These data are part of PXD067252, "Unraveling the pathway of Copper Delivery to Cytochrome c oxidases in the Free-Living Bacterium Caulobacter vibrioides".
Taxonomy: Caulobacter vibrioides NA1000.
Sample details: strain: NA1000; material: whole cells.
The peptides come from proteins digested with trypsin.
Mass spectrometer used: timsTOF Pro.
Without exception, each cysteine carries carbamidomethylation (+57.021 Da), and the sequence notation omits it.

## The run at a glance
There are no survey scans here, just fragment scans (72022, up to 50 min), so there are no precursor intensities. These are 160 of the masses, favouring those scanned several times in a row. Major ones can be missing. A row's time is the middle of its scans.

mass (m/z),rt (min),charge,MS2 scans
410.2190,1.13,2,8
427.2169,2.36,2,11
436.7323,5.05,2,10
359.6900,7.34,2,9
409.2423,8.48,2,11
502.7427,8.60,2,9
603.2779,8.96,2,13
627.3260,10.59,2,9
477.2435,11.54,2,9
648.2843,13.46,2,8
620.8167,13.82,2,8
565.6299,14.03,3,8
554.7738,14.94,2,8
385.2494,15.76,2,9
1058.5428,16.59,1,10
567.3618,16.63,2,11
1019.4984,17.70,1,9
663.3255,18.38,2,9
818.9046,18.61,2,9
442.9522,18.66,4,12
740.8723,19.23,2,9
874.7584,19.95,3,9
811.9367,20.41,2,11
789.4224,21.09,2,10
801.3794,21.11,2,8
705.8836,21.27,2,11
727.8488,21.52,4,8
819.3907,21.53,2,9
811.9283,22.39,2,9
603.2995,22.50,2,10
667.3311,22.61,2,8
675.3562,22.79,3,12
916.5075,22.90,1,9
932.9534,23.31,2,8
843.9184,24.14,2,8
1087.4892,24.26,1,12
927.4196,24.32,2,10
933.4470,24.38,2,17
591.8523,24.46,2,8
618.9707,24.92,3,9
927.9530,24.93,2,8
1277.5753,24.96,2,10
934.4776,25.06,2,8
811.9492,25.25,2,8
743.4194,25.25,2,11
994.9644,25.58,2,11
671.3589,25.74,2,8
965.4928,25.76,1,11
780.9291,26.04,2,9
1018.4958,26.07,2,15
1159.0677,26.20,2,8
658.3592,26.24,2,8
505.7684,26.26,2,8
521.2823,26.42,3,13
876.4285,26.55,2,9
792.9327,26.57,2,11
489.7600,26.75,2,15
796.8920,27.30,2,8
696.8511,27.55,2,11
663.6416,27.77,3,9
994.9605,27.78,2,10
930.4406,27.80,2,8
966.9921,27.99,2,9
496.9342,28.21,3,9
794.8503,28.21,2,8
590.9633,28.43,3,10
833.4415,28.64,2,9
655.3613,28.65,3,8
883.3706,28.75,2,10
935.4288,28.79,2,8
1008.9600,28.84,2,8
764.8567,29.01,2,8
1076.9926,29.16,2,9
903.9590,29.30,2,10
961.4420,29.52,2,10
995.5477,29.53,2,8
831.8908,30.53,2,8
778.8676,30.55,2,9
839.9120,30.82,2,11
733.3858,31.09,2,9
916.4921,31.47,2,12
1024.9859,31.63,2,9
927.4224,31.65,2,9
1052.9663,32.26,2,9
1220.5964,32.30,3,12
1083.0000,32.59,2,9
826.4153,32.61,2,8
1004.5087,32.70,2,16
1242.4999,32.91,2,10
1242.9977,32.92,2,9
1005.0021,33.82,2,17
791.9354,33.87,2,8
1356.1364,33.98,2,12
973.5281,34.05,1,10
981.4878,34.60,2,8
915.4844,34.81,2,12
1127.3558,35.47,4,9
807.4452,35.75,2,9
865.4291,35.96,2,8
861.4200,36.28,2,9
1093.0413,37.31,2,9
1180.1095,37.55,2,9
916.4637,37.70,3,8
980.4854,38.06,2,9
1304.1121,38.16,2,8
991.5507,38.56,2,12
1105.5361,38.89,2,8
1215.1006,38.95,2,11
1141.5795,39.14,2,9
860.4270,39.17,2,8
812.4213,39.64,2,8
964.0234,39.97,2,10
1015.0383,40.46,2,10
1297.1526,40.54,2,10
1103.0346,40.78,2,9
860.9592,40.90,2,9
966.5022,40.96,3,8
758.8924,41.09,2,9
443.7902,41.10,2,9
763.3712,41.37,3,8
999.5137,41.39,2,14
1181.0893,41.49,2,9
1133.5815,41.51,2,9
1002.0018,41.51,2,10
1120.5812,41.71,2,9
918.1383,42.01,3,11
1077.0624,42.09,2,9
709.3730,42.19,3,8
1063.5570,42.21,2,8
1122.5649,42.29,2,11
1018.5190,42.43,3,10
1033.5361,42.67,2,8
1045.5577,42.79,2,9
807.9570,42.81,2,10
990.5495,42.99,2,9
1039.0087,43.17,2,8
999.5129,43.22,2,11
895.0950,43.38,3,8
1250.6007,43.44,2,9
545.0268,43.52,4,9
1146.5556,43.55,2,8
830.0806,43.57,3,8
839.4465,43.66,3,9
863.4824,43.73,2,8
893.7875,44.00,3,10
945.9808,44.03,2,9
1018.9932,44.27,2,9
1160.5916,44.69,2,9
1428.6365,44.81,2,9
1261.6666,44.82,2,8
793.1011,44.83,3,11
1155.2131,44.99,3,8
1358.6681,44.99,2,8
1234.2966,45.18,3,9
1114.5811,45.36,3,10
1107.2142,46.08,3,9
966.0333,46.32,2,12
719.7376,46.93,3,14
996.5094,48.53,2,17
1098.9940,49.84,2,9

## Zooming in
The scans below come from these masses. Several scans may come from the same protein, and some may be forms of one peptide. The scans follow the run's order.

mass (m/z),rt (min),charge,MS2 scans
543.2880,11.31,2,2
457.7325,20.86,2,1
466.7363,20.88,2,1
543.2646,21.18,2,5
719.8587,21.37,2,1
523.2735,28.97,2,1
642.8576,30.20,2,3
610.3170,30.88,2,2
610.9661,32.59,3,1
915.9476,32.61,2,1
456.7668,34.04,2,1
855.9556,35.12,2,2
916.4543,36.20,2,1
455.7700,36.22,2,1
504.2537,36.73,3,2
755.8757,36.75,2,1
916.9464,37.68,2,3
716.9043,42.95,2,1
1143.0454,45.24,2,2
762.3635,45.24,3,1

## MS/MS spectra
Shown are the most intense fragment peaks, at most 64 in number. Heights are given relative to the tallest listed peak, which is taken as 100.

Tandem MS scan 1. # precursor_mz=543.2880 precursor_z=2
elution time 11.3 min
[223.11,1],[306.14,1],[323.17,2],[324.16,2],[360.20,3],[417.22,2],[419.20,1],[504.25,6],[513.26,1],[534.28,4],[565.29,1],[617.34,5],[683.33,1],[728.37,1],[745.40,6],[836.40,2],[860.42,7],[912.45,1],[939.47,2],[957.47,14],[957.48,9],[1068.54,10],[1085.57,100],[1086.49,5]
Peak assignments:
* 323.17 = b3-H2O+
* 324.16 = b3-NH3+
* 360.20 = y3+
* 417.22 = y4+
* 504.25 = y5+
* 534.28 = precursor-H2O++
* 617.34 = y6+
* 728.37 = y7-NH3+
* 745.40 = y7+
* 860.42 = y8+
* 939.47 = y9-H2O+
* 957.48 = y9+
* 1085.57 = precursor+
Proposed sequence: KPDQLSGGQR - 0.99
Protein: Spermidine/putrescine import ATP-binding protein PotA (potA, A0A0H3CCT0)

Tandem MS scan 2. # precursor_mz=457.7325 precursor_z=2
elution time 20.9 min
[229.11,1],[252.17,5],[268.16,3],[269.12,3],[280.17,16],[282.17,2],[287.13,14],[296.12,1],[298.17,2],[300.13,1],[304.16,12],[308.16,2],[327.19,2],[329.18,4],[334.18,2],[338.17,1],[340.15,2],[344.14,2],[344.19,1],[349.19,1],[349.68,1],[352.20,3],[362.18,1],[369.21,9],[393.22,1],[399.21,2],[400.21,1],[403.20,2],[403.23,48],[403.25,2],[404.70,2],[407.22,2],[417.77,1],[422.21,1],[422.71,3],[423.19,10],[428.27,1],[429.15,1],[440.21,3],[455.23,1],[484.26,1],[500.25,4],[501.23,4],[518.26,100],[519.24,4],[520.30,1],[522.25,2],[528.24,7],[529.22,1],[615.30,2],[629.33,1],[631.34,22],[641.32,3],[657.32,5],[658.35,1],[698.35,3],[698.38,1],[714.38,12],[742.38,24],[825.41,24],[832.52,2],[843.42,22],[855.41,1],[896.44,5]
Peak assignments:
* 287.13 = y2-NH3+
* 304.16 = y2+
* 344.14 = internal-DVE
* 403.23 = y3+
* 422.21 = y7++
* 500.25 = y4-H2O+
* 501.23 = y4-NH3+
* 518.26 = y4+
* 631.34 = y5+
* 714.38 = y6+
* 825.41 = y7-H2O+
* 843.42 = y7+
Proposed sequence: AET[-18.0106]LDVER - 0.85 / AE[-18.0106]TLDVER - 0.05
Too few site-determining ions to place the modification firmly.
Protein: Putative acyl-CoA synthetase CCNA_01223 (CCNA_01223, A0A0H3C605)

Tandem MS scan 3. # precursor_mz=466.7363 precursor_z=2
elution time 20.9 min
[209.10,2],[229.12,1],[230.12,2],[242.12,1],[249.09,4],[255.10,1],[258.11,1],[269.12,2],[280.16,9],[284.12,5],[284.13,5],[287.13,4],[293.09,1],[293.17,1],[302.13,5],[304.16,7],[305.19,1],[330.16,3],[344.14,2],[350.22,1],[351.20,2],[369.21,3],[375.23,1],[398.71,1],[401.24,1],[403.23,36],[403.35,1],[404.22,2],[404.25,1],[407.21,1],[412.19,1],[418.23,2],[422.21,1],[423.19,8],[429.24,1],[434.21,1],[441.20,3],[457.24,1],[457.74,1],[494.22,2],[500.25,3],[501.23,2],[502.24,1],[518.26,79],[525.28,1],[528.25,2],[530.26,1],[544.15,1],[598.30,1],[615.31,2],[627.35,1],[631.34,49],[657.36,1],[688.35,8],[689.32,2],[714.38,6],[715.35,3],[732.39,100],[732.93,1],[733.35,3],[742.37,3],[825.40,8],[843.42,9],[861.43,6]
Against scan 2, the neutral mass is about 18.01 Da heavier. Shared peaks include scan 2's y2+, y3+, y4+ and y5+. Shifted by that mass: scan 2's y6+ to 732.39, y7+ to 861.43.
Peak assignments:
* 229.12 = internal-LD
* 284.13 = b3-H2O+
* 287.13 = y2-NH3+
* 302.13 = b3+
* 304.16 = y2+
* 344.14 = internal-DVE
* 403.23 = y3+
* 422.21 = y7-H2O++
* 457.74 = precursor-H2O++
* 500.25 = y4-H2O+
* 501.23 = y4-NH3+
* 518.26 = y4+
* 631.34 = y5+
* 714.38 = y6-H2O+
* 715.35 = y6-NH3+
* 732.39 = y6+
* 843.42 = y7-H2O+
* 861.43 = y7+
Proposed sequence: AETLDVER - 0.99
Protein: Putative acyl-CoA synthetase CCNA_01223 (CCNA_01223, A0A0H3C605)

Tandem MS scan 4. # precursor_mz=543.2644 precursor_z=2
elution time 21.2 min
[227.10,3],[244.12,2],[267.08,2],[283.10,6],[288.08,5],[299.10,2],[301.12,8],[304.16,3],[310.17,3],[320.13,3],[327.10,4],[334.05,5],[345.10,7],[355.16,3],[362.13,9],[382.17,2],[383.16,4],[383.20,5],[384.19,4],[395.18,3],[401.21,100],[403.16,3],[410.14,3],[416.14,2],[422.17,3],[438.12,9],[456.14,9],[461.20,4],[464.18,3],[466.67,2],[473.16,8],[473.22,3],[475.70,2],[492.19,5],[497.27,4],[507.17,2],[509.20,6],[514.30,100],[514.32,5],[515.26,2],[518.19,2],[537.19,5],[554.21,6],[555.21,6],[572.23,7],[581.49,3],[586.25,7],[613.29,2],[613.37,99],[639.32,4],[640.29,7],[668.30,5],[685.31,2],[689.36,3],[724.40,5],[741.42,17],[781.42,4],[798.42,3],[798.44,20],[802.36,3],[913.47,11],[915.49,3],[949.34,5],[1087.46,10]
Peak assignments:
* 288.08 = b3+
* 301.12 = internal-DGQ
* 304.16 = y2+
* 327.10 = b4-H2O+
* 345.10 = b4+
* 383.20 = y3-H2O+
* 384.19 = y3-NH3+
* 401.21 = y3+
* 456.14 = b5-NH3+
* 473.16 = b5+
* 497.27 = y4-NH3+
* 514.30 = y4+
* 554.21 = b6-H2O+
* 555.21 = b6-NH3+
* 572.23 = b6+
* 613.37 = y5+
* 685.31 = b7+
* 724.40 = y6-NH3+
* 741.42 = y6+
* 781.42 = y7-NH3+
* 798.44 = y7+
* 913.47 = y8+
Proposed sequence: GDDGQVLPER - 0.99
Protein: Putative acyl-CoA synthetase CCNA_01223 (CCNA_01223, A0A0H3C605)

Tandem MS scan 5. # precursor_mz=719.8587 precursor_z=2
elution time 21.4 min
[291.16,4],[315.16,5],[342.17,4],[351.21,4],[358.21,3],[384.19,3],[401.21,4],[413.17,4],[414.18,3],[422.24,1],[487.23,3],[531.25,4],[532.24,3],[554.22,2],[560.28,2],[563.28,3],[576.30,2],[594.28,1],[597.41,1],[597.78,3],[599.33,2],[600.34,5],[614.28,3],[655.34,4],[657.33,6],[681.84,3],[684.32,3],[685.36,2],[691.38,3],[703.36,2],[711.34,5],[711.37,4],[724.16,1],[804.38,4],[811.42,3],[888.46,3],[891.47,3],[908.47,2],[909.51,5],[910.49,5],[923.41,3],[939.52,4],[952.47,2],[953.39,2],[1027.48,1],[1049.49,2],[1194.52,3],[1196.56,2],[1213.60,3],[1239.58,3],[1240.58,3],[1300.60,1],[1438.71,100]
Peak assignments:
* 315.16 = b3+
* 413.17 = b4-NH3+
* 531.25 = b5+
* 600.34 = y6+
* 711.34 = precursor-NH3++
* 811.42 = y8+
* 891.47 = y9-NH3+
* 908.47 = y9+
* 952.47 = b9+
* 1239.58 = y12+
* 1240.58 = y12+ isotope
* 1438.71 = precursor+
Proposed sequence: KADDTPPNLGDAPK - 0.90
Protein: Spermidine/putrescine import ATP-binding protein PotA (potA, A0A0H3CCT0)

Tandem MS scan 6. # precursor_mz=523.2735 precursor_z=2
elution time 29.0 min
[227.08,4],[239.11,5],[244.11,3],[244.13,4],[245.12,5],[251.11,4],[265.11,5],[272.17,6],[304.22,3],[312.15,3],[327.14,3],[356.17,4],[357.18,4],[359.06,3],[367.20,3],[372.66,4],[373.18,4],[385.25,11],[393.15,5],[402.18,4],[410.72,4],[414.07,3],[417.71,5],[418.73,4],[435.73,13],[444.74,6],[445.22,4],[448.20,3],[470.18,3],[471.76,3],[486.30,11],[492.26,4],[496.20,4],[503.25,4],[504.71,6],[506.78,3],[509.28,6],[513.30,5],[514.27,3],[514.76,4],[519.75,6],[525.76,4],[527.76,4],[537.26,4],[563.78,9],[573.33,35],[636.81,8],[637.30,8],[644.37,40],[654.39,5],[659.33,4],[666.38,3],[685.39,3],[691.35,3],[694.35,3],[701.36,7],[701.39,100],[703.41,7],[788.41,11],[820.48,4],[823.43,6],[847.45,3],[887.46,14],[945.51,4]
Peak assignments:
* 244.11 = internal-GW
* 272.17 = y2+
* 327.14 = b3-H2O+
* 385.25 = y3+
* 402.18 = b4+
* 435.73 = y8-NH3++
* 486.30 = y4+
* 514.27 = precursor-H2O++
* 514.76 = precursor-NH3++
* 573.33 = y5+
* 644.37 = y6+
* 701.39 = y7+
* 887.46 = y8+
Proposed sequence: TGWGASTLPR - 0.99
Protein: Carboxymethylenebutenolidase (CCNA_00510, A0A0H3C5K6)

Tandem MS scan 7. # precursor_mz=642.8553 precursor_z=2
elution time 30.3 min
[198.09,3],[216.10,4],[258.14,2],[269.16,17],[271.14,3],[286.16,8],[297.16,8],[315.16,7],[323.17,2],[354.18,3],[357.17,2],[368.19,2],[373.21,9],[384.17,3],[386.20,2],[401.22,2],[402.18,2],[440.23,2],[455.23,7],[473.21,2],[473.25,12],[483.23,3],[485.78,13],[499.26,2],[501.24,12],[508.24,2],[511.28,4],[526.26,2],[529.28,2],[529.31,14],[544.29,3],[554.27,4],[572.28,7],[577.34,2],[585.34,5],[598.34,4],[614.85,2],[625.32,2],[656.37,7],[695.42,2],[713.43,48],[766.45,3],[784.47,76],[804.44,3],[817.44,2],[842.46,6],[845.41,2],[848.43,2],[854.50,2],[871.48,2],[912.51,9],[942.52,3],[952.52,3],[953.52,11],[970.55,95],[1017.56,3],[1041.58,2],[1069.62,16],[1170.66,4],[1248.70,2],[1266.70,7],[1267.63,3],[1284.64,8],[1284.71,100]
Peak assignments:
* 198.09 = b3-H2O+
* 216.10 = b3+
* 258.14 = y2-H2O+
* 297.16 = b4-H2O+
* 315.16 = b4+
* 373.21 = y3+
* 473.25 = a5+
* 483.23 = b5-H2O+
* 485.78 = y8++
* 501.24 = b5+
* 529.31 = y4+
* 544.29 = a6+
* 554.27 = b6-H2O+
* 572.28 = b6+
* 625.32 = b7-H2O+
* 695.42 = y6-H2O+
* 713.43 = y6+
* 766.45 = y7-H2O+
* 784.47 = y7+
* 912.51 = b9+
* 952.52 = y8-H2O+
* 953.52 = y8-NH3+
* 970.55 = y8+
* 1069.62 = y9+
* 1170.66 = y10+
* 1284.71 = precursor+
Proposed sequence: GGTVWAAIRPEK - 0.99
Protein: Spermidine/putrescine import ATP-binding protein PotA (potA, A0A0H3CCT0)

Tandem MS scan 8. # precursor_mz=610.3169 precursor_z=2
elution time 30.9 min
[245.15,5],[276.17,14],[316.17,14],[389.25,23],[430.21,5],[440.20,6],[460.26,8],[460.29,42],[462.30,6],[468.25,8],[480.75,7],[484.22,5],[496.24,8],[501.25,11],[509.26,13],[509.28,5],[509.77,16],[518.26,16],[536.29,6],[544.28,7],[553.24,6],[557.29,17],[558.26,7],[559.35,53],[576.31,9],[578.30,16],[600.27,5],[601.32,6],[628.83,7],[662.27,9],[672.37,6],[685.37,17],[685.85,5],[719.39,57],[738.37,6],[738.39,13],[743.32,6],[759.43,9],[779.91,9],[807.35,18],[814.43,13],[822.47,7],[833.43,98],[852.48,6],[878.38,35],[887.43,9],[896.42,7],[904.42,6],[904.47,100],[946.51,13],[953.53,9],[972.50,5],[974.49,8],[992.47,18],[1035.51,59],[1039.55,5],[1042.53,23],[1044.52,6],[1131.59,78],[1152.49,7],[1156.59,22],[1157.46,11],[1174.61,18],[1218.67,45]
Peak assignments:
* 276.17 = y2+
* 316.17 = b3+
* 389.25 = y3+
* 460.29 = y4+
* 484.22 = b5-NH3+
* 501.25 = b5+
* 518.26 = y9++
* 559.35 = y5+
* 601.32 = precursor-H2O++
* 719.39 = y6+
* 743.32 = b7-NH3+
* 833.43 = y7+
* 887.43 = y8-NH3+
* 904.47 = y8+
* 1035.51 = y9+
Proposed sequence: ALMANCVAITR - 0.99
Protein: Putative acyl-CoA synthetase CCNA_01223 (CCNA_01223, A0A0H3C605)

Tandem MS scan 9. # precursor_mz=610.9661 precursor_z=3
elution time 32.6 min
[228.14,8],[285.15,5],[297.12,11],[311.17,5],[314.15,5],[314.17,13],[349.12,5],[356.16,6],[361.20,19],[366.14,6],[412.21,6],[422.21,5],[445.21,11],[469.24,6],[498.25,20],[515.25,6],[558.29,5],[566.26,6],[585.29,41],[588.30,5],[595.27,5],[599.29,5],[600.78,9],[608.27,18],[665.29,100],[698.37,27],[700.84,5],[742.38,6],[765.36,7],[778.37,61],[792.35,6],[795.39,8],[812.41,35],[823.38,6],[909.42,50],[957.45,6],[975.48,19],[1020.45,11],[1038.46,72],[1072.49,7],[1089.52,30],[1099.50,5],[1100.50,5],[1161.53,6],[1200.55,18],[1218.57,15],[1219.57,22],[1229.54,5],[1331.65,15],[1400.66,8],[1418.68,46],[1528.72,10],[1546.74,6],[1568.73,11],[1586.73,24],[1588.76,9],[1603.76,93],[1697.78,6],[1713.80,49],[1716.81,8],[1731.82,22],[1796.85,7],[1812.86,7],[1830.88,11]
Peak assignments:
* 228.14 = b2+
* 285.15 = b3+
* 314.15 = internal-QGQ
* 361.20 = y2+
* 498.25 = y3+
* 585.29 = y4+
* 600.78 = y9-H2O++
* 698.37 = y5+
* 700.84 = y11-H2O++
* 742.38 = b7+
* 765.36 = y12-NH3++
* 795.39 = y6-NH3+
* 812.41 = y6+
* 975.48 = y7+
* 1072.49 = y8-NH3+
* 1089.52 = y8+
* 1200.55 = y9-H2O+
* 1218.57 = y9+
* 1219.57 = y9+ isotope
* 1331.65 = y10+
* 1400.66 = y11-H2O+
* 1418.68 = y11+
* 1528.72 = y12-H2O+
* 1546.74 = y12+
* 1586.73 = y13-NH3+
* 1603.76 = y13+
* 1713.80 = y14-H2O+
* 1731.82 = y14+
* 1830.88 = precursor+
Proposed sequence: VQGQSLENYNLSHWR - 0.99
Protein: Putative acyl-CoA synthetase CCNA_01223 (CCNA_01223, A0A0H3C605)
Likely also present: AIEMLGGEMGSK/2 at m/z 611.79, with b3+ 314.17, y4+ 422.21, b4+ 445.21, b5+ 558.29, y6+ 608.27, y7+ 665.29, y8+ 778.37, y9+ 909.42, y10+ 1038.46

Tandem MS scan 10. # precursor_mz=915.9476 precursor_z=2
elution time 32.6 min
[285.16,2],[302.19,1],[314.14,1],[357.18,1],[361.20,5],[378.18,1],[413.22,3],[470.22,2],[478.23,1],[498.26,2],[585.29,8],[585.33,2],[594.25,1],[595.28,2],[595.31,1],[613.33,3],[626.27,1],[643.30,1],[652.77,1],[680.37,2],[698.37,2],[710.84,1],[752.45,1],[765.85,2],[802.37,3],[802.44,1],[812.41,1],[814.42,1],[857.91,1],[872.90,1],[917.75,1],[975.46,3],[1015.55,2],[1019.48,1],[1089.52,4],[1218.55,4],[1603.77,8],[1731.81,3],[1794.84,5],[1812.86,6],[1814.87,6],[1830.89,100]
The same neutral mass as scan 9, in a different charge state and at about the same time. Shared peaks include that scan's y4+, y5+, y6+, y7+, y8+, y9+, y13+ and y14+.
Peak assignments:
* 285.16 = b3+
* 314.14 = internal-QGQ
* 357.18 = internal-LEN
* 361.20 = y2+
* 413.22 = b4+
* 478.23 = internal-YNLS
* 498.26 = y3+
* 585.29 = y4+
* 585.33 = a6+
* 595.31 = b6-H2O+
* 613.33 = b6+
* 680.37 = y5-H2O+
* 698.37 = y5+
* 802.37 = y13++
* 812.41 = y6+
* 857.91 = y14-NH3++
* 975.46 = y7+
* 1019.48 = b9+
* 1089.52 = y8+
* 1218.55 = y9+
* 1603.77 = y13+
* 1731.81 = y14+
* 1830.89 = precursor+
Proposed sequence: VQGQSLENYNLSHWR - 0.99
Protein: Putative acyl-CoA synthetase CCNA_01223 (CCNA_01223, A0A0H3C605)

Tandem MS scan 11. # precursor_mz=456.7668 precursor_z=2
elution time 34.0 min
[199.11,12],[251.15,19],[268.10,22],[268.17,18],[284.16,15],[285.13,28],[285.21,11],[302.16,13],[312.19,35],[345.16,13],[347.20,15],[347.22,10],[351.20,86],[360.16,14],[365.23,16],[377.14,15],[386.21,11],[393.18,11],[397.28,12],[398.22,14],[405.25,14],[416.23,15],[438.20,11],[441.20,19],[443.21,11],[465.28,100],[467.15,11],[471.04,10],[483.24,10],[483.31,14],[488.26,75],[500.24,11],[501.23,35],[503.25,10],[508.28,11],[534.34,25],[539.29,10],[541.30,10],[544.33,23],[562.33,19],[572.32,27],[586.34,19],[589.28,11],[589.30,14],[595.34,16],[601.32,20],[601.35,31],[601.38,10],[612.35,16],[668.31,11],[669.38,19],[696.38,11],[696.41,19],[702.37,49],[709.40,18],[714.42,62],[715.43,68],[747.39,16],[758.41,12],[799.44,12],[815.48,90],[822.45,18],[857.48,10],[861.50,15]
Peak assignments:
* 199.11 = b2+
* 312.19 = b3+
* 351.20 = y3+
* 398.22 = internal-LHF
* 465.28 = internal-TILH
* 488.26 = y4+
* 534.34 = a5+
* 544.33 = b5-H2O+
* 562.33 = b5+
* 601.35 = y5+
* 709.40 = b6+
* 714.42 = y6+
* 815.48 = y7+
Proposed sequence: PTILHFGK - 0.99
Protein: Carboxymethylenebutenolidase (CCNA_00510, A0A0H3C5K6)

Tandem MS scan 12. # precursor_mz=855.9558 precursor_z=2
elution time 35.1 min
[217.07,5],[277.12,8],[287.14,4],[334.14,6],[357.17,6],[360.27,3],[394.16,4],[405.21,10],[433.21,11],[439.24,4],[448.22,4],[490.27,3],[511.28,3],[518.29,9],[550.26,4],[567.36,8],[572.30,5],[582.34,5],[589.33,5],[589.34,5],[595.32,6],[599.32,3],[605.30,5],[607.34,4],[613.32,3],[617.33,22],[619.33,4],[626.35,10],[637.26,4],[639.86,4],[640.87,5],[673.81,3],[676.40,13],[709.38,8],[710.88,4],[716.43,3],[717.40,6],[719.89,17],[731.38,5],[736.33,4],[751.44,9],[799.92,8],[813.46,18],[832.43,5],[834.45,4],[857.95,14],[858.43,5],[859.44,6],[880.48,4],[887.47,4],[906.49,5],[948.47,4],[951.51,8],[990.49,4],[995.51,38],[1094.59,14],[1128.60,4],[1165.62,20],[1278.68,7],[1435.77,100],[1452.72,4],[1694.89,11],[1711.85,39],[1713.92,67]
Peak assignments:
* 277.12 = b2+
* 334.14 = b3+
* 405.21 = a4+
* 433.21 = b4+
* 567.36 = y5+
* 589.33 = a6+
* 599.32 = b6-H2O+
* 617.33 = b6+
* 639.86 = y12++
* 709.38 = y14-NH3++
* 751.44 = y7+
* 880.48 = y8+
* 995.51 = y9+
* 1094.59 = y10+
* 1165.62 = y11+
* 1278.68 = y12+
Proposed sequence: FEGVLAVDEPSHAVIK - 0.99
Protein: Spermidine/putrescine import ATP-binding protein PotA (potA, A0A0H3CCT0)

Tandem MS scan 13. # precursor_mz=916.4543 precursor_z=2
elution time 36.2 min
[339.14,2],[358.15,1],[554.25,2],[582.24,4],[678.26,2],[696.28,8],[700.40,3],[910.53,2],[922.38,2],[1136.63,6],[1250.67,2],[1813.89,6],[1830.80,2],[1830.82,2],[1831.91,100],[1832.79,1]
Peak assignments:
* 339.14 = b3+
* 554.25 = a5+
* 582.24 = b5+
* 696.28 = b6+
* 700.40 = y6+
* 910.53 = y8+
* 922.38 = b8+
* 1136.63 = y10+
* 1250.67 = y11+
* 1831.91 = precursor+
Proposed sequence: SHNGWNPEPLPESVLR - 0.90
Protein: Putative NADH dehydrogenase/NAD(P)H nitroreductase CCNA_00059 (CCNA_00059, B8GXF0)

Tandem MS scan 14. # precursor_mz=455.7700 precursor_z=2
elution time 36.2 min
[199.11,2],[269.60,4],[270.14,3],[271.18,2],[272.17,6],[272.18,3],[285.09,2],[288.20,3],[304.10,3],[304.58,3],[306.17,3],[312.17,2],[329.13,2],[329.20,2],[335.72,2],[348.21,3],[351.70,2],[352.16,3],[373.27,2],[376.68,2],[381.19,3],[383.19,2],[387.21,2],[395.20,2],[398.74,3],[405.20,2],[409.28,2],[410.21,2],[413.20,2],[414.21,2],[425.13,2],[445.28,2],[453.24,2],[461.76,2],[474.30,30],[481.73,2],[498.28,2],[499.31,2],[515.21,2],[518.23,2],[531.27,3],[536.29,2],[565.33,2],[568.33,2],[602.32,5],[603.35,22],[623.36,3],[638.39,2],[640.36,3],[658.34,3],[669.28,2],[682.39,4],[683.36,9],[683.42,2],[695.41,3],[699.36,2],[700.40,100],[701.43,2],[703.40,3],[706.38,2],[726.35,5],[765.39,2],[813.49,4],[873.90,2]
Peak assignments:
* 271.18 = y2-NH3+
* 288.20 = y2+
* 398.74 = y7-NH3++
* 413.20 = internal-PESV
* 474.30 = y4+
* 603.35 = y5+
* 682.39 = y6-H2O+
* 683.36 = y6-NH3+
* 700.40 = y6+
* 813.49 = y7+
Proposed sequence: PLPESVLR - 0.99
Protein: Putative NADH dehydrogenase/NAD(P)H nitroreductase CCNA_00059 (CCNA_00059, B8GXF0)

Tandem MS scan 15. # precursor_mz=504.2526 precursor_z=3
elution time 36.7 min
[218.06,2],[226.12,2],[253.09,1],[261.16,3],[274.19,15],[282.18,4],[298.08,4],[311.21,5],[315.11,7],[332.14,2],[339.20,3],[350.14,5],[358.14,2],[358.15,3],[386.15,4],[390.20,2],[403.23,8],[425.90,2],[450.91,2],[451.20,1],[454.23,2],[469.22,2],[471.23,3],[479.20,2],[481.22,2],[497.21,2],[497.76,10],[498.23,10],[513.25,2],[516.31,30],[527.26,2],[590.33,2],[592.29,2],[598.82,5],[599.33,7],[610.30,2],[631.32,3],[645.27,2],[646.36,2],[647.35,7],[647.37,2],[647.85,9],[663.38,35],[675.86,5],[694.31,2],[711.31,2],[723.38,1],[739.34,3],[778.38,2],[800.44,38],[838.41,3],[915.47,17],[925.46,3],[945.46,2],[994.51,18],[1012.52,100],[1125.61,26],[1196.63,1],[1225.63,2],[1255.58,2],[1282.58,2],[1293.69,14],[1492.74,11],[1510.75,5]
Peak assignments:
* 218.06 = b2+
* 226.12 = internal-GPA
* 253.09 = internal-DH
* 261.16 = internal-FL
* 274.19 = y2+
* 282.18 = internal-PAL
* 315.11 = b3+
* 339.20 = internal-GPAL
* 350.14 = internal-PDH
* 358.15 = a4+
* 386.15 = b4+
* 390.20 = internal-FLE
* 403.23 = y3+
* 450.91 = y12+++
* 481.22 = b5-H2O+
* 497.21 = internal-PDHF
* 497.76 = y8-H2O++
* 498.23 = b9++
* 513.25 = internal-DHFL
* 516.31 = y4+
* 598.82 = y10++
* 599.33 = y10++ isotope
* 610.30 = internal-PDHFL
* 631.32 = internal-PALPDH
* 646.36 = y5-NH3+
* 647.35 = y11++
* 647.85 = y11++ isotope
* 663.38 = y5+
* 675.86 = y12++
* 711.31 = b7+
* 739.34 = internal-PDHFLE
* 800.44 = y6+
* 915.47 = y7+
* 994.51 = y8-H2O+
* 1012.52 = y8+
* 1125.61 = y9+
* 1196.63 = y10+
* 1293.69 = y11+
* 1510.75 = precursor+
Proposed sequence: CGPALPDHFLEVR - 0.99
Protein: Putative acyl-CoA synthetase CCNA_01223 (CCNA_01223, A0A0H3C605)

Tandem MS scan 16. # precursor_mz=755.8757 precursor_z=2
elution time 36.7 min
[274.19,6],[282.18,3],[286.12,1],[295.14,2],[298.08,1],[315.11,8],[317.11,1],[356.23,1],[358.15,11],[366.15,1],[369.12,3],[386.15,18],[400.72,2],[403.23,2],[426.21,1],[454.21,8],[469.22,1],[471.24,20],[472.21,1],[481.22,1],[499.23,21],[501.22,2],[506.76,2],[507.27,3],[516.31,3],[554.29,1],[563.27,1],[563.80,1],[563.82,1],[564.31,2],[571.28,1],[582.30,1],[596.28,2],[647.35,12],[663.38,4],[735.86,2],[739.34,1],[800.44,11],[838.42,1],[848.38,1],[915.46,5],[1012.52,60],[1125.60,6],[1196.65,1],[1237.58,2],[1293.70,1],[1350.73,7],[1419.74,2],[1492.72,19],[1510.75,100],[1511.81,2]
Same neutral mass as scan 15, in a different charge state and at about the same time. Recurring here: scan 15's y5+, y6+, y7+, y8+, y9+, y10+, y11+ and y11++.
Peak assignments:
* 274.19 = y2+
* 282.18 = internal-PAL
* 315.11 = b3+
* 358.15 = a4+
* 386.15 = b4+
* 400.72 = y6++
* 403.23 = y3+
* 471.24 = a5+
* 481.22 = b5-H2O+
* 499.23 = b5+
* 506.76 = y8++
* 507.27 = y8++ isotope
* 516.31 = y4+
* 554.29 = y9-H2O++
* 596.28 = b6+
* 647.35 = y11++
* 663.38 = y5+
* 739.34 = internal-PDHFLE
* 800.44 = y6+
* 848.38 = b8+
* 915.46 = y7+
* 1012.52 = y8+
* 1125.60 = y9+
* 1196.65 = y10+
* 1237.58 = b11+
* 1293.70 = y11+
* 1350.73 = y12+
* 1510.75 = precursor+
Proposed sequence: CGPALPDHFLEVR - 0.99
Protein: Putative acyl-CoA synthetase CCNA_01223 (CCNA_01223, A0A0H3C605)

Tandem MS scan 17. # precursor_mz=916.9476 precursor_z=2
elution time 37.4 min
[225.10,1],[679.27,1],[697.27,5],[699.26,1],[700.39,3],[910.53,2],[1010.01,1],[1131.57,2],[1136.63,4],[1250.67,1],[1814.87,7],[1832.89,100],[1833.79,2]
Relative to scan 13, this peptide measures about 0.99 Da heavier. The peaks in common include that scan's y6+, y8+, y10+ and y11+. Moved by the same mass: that scan's b6+ to 697.27.
Peak assignments:
* 225.10 = b2+
* 679.27 = b6-H2O+
* 697.27 = b6+
* 700.39 = y6+
* 910.53 = y8+
* 1136.63 = y10+
* 1250.67 = y11+
* 1832.89 = precursor+
Proposed sequence: SHN[+0.9840]GWNPEPLPESVLR - 0.85
Protein: Putative NADH dehydrogenase/NAD(P)H nitroreductase CCNA_00059 (CCNA_00059, B8GXF0)

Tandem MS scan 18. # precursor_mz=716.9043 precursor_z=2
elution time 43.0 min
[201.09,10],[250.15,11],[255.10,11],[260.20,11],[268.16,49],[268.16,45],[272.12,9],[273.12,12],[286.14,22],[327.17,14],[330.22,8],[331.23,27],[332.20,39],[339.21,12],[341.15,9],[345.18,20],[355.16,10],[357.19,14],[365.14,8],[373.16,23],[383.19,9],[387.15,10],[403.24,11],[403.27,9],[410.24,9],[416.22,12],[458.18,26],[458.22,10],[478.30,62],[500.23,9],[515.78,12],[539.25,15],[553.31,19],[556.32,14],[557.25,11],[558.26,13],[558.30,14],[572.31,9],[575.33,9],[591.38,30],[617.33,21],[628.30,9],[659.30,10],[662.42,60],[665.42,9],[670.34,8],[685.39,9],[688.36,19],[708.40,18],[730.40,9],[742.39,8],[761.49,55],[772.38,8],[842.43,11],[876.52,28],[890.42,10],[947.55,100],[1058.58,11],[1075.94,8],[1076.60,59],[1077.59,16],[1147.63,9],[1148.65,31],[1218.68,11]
Peak assignments:
* 201.09 = internal-AE
* 260.20 = y2+
* 268.16 = b3-H2O+
* 286.14 = internal-ADV
* 331.23 = y3+
* 332.20 = internal-ALF
* 339.21 = b4-H2O+
* 387.15 = internal-AEAD
* 403.24 = internal-ALFA
* 478.30 = y4+
* 591.38 = y5+
* 662.42 = y6+
* 708.40 = precursor-NH3++
* 761.49 = y7+
* 842.43 = b9+
* 876.52 = y8+
* 947.55 = y9+
* 1058.58 = y10-H2O+
* 1076.60 = y10+
* 1147.63 = y11+
* 1218.68 = y12+
Proposed sequence: LTAAEADVALFALK - 0.99
Protein: HTH luxR-type domain-containing protein (CCNA_03016, A0A0H3CC44)

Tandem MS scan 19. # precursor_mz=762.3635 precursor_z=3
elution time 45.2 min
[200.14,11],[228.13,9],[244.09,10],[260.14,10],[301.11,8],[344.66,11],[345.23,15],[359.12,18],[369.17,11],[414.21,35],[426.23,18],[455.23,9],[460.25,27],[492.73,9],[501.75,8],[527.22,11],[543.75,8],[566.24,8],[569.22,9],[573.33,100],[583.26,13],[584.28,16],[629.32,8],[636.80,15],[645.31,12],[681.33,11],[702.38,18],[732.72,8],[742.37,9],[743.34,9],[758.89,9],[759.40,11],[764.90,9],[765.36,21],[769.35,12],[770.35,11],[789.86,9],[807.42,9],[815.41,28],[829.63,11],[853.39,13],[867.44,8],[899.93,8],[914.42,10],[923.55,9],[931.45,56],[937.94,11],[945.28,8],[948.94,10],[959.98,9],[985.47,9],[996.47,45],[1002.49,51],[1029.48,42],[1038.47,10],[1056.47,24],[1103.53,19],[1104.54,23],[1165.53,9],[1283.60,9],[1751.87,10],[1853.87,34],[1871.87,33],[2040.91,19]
Peak assignments:
* 200.14 = a2+
* 228.13 = b2+
* 301.11 = internal-ADN
* 345.23 = y3+
* 359.12 = internal-DNE
* 414.21 = b3+
* 460.25 = y4+
* 492.73 = y9-H2O++
* 501.75 = y9++
* 543.75 = y10-NH3++
* 573.33 = y5+
* 636.80 = y11-NH3++
* 645.31 = y11++
* 702.38 = y6+
* 769.35 = internal-PQDLEW
* 867.44 = b7+
* 914.42 = y8-NH3+
* 931.45 = y8+
* 985.47 = y9-NH3+
* 996.47 = b8+
* 1002.49 = y9+
* 1029.48 = y17++
* 1103.53 = y10+
* 1104.54 = y10+ isotope
* 1165.53 = b9-NH3+
* 1283.60 = b10+
* 1853.87 = y16-H2O+
* 1871.87 = y16+
* 2040.91 = y17-NH3+
Proposed sequence: NIWPQDLEWTADNEIDGLR - 0.99
Protein: Putative acyl-CoA synthetase CCNA_01223 (CCNA_01223, A0A0H3C605)

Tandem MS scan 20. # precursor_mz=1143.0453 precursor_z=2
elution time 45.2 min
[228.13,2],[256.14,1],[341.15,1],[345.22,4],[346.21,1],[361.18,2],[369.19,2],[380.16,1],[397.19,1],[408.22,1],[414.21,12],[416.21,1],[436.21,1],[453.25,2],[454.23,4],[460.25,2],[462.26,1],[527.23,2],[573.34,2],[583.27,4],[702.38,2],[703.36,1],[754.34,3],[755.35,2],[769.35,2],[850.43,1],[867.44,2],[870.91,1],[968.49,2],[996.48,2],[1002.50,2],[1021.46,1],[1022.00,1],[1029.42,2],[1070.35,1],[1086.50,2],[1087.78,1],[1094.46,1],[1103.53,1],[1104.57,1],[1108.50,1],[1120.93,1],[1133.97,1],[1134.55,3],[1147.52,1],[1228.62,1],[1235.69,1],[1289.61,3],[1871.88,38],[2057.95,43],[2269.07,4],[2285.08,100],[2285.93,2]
The same neutral mass as scan 19, in a different charge state and at about the same time. Shared peaks include that scan's b8+, y3+, y4+, y5+, y6+, y9+, y10+ and y16+.
Peak assignments:
* 228.13 = b2+
* 341.15 = internal-PQD
* 345.22 = y3+
* 397.19 = b3-NH3+
* 414.21 = b3+
* 460.25 = y4+
* 527.23 = internal-WPQD
* 573.34 = y5+
* 583.27 = internal-PQDLE
* 702.38 = y6+
* 769.35 = internal-PQDLEW
* 867.44 = b7+
* 968.49 = a8+
* 996.48 = b8+
* 1002.50 = y9+
* 1086.50 = y10-NH3+
* 1103.53 = y10+
* 1134.55 = precursor-NH3++
* 1289.61 = y11+
* 1871.88 = y16+
* 2057.95 = y17+
* 2285.08 = precursor+
Proposed sequence: NIWPQDLEWTADNEIDGLR - 0.99
Protein: Putative acyl-CoA synthetase CCNA_01223 (CCNA_01223, A0A0H3C605)

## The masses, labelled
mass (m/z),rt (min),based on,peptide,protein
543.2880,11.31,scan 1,KPDQLSGGQR,potA
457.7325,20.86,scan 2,AET[-18.0106]LDVER (site uncertain),CCNA_01223
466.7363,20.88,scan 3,AETLDVER,CCNA_01223
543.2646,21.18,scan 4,GDDGQVLPER,CCNA_01223
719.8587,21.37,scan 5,KADDTPPNLGDAPK,potA
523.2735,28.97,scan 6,TGWGASTLPR,Carboxymethylenebutenolidase (A0A0H3C5K6)
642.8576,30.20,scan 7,GGTVWAAIRPEK,potA
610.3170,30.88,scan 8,ALMANCVAITR,CCNA_01223
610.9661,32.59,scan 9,VQGQSLENYNLSHWR,CCNA_01223
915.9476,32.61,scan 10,VQGQSLENYNLSHWR,CCNA_01223
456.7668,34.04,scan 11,PTILHFGK,Carboxymethylenebutenolidase (A0A0H3C5K6)
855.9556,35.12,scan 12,FEGVLAVDEPSHAVIK,potA
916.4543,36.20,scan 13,SHNGWNPEPLPESVLR,CCNA_00059
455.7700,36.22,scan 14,PLPESVLR,CCNA_00059
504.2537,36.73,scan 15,CGPALPDHFLEVR,CCNA_01223
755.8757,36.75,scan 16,CGPALPDHFLEVR,CCNA_01223
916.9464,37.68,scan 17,SHN[+0.9840]GWNPEPLPESVLR,CCNA_00059
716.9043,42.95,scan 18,LTAAEADVALFALK,HTH luxR-type domain-containing protein (A0A0H3CC44)
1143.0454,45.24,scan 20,NIWPQDLEWTADNEIDGLR,CCNA_01223
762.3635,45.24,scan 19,NIWPQDLEWTADNEIDGLR,CCNA_01223

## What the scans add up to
- Scans 1, 5, 7 and 12: 4 peptides of Spermidine/putrescine import ATP-binding protein PotA (potA, A0A0H3CCT0). These scans cover residues 141-150, 251-266, 285-296 and 302-315 of its 381 residues.
- Scans 2, 3, 4, 8, 9, 10, 15, 16, 19 and 20: 6 peptides of Putative acyl-CoA synthetase CCNA_01223 (CCNA_01223, A0A0H3C605). These scans cover residues 199-209, 287-301, 356-363, 386-408 and 470-488 of its 572 residues.
- Scans 6 and 11: 2 peptides of Carboxymethylenebutenolidase (CCNA_00510, A0A0H3C5K6). These scans cover residues 90-99 and 155-162 of its 225 residues.
- Scans 13, 14 and 17: 2 peptides of Putative NADH dehydrogenase/NAD(P)H nitroreductase CCNA_00059 (CCNA_00059, B8GXF0). These scans cover residues 18-33 of its 195 residues.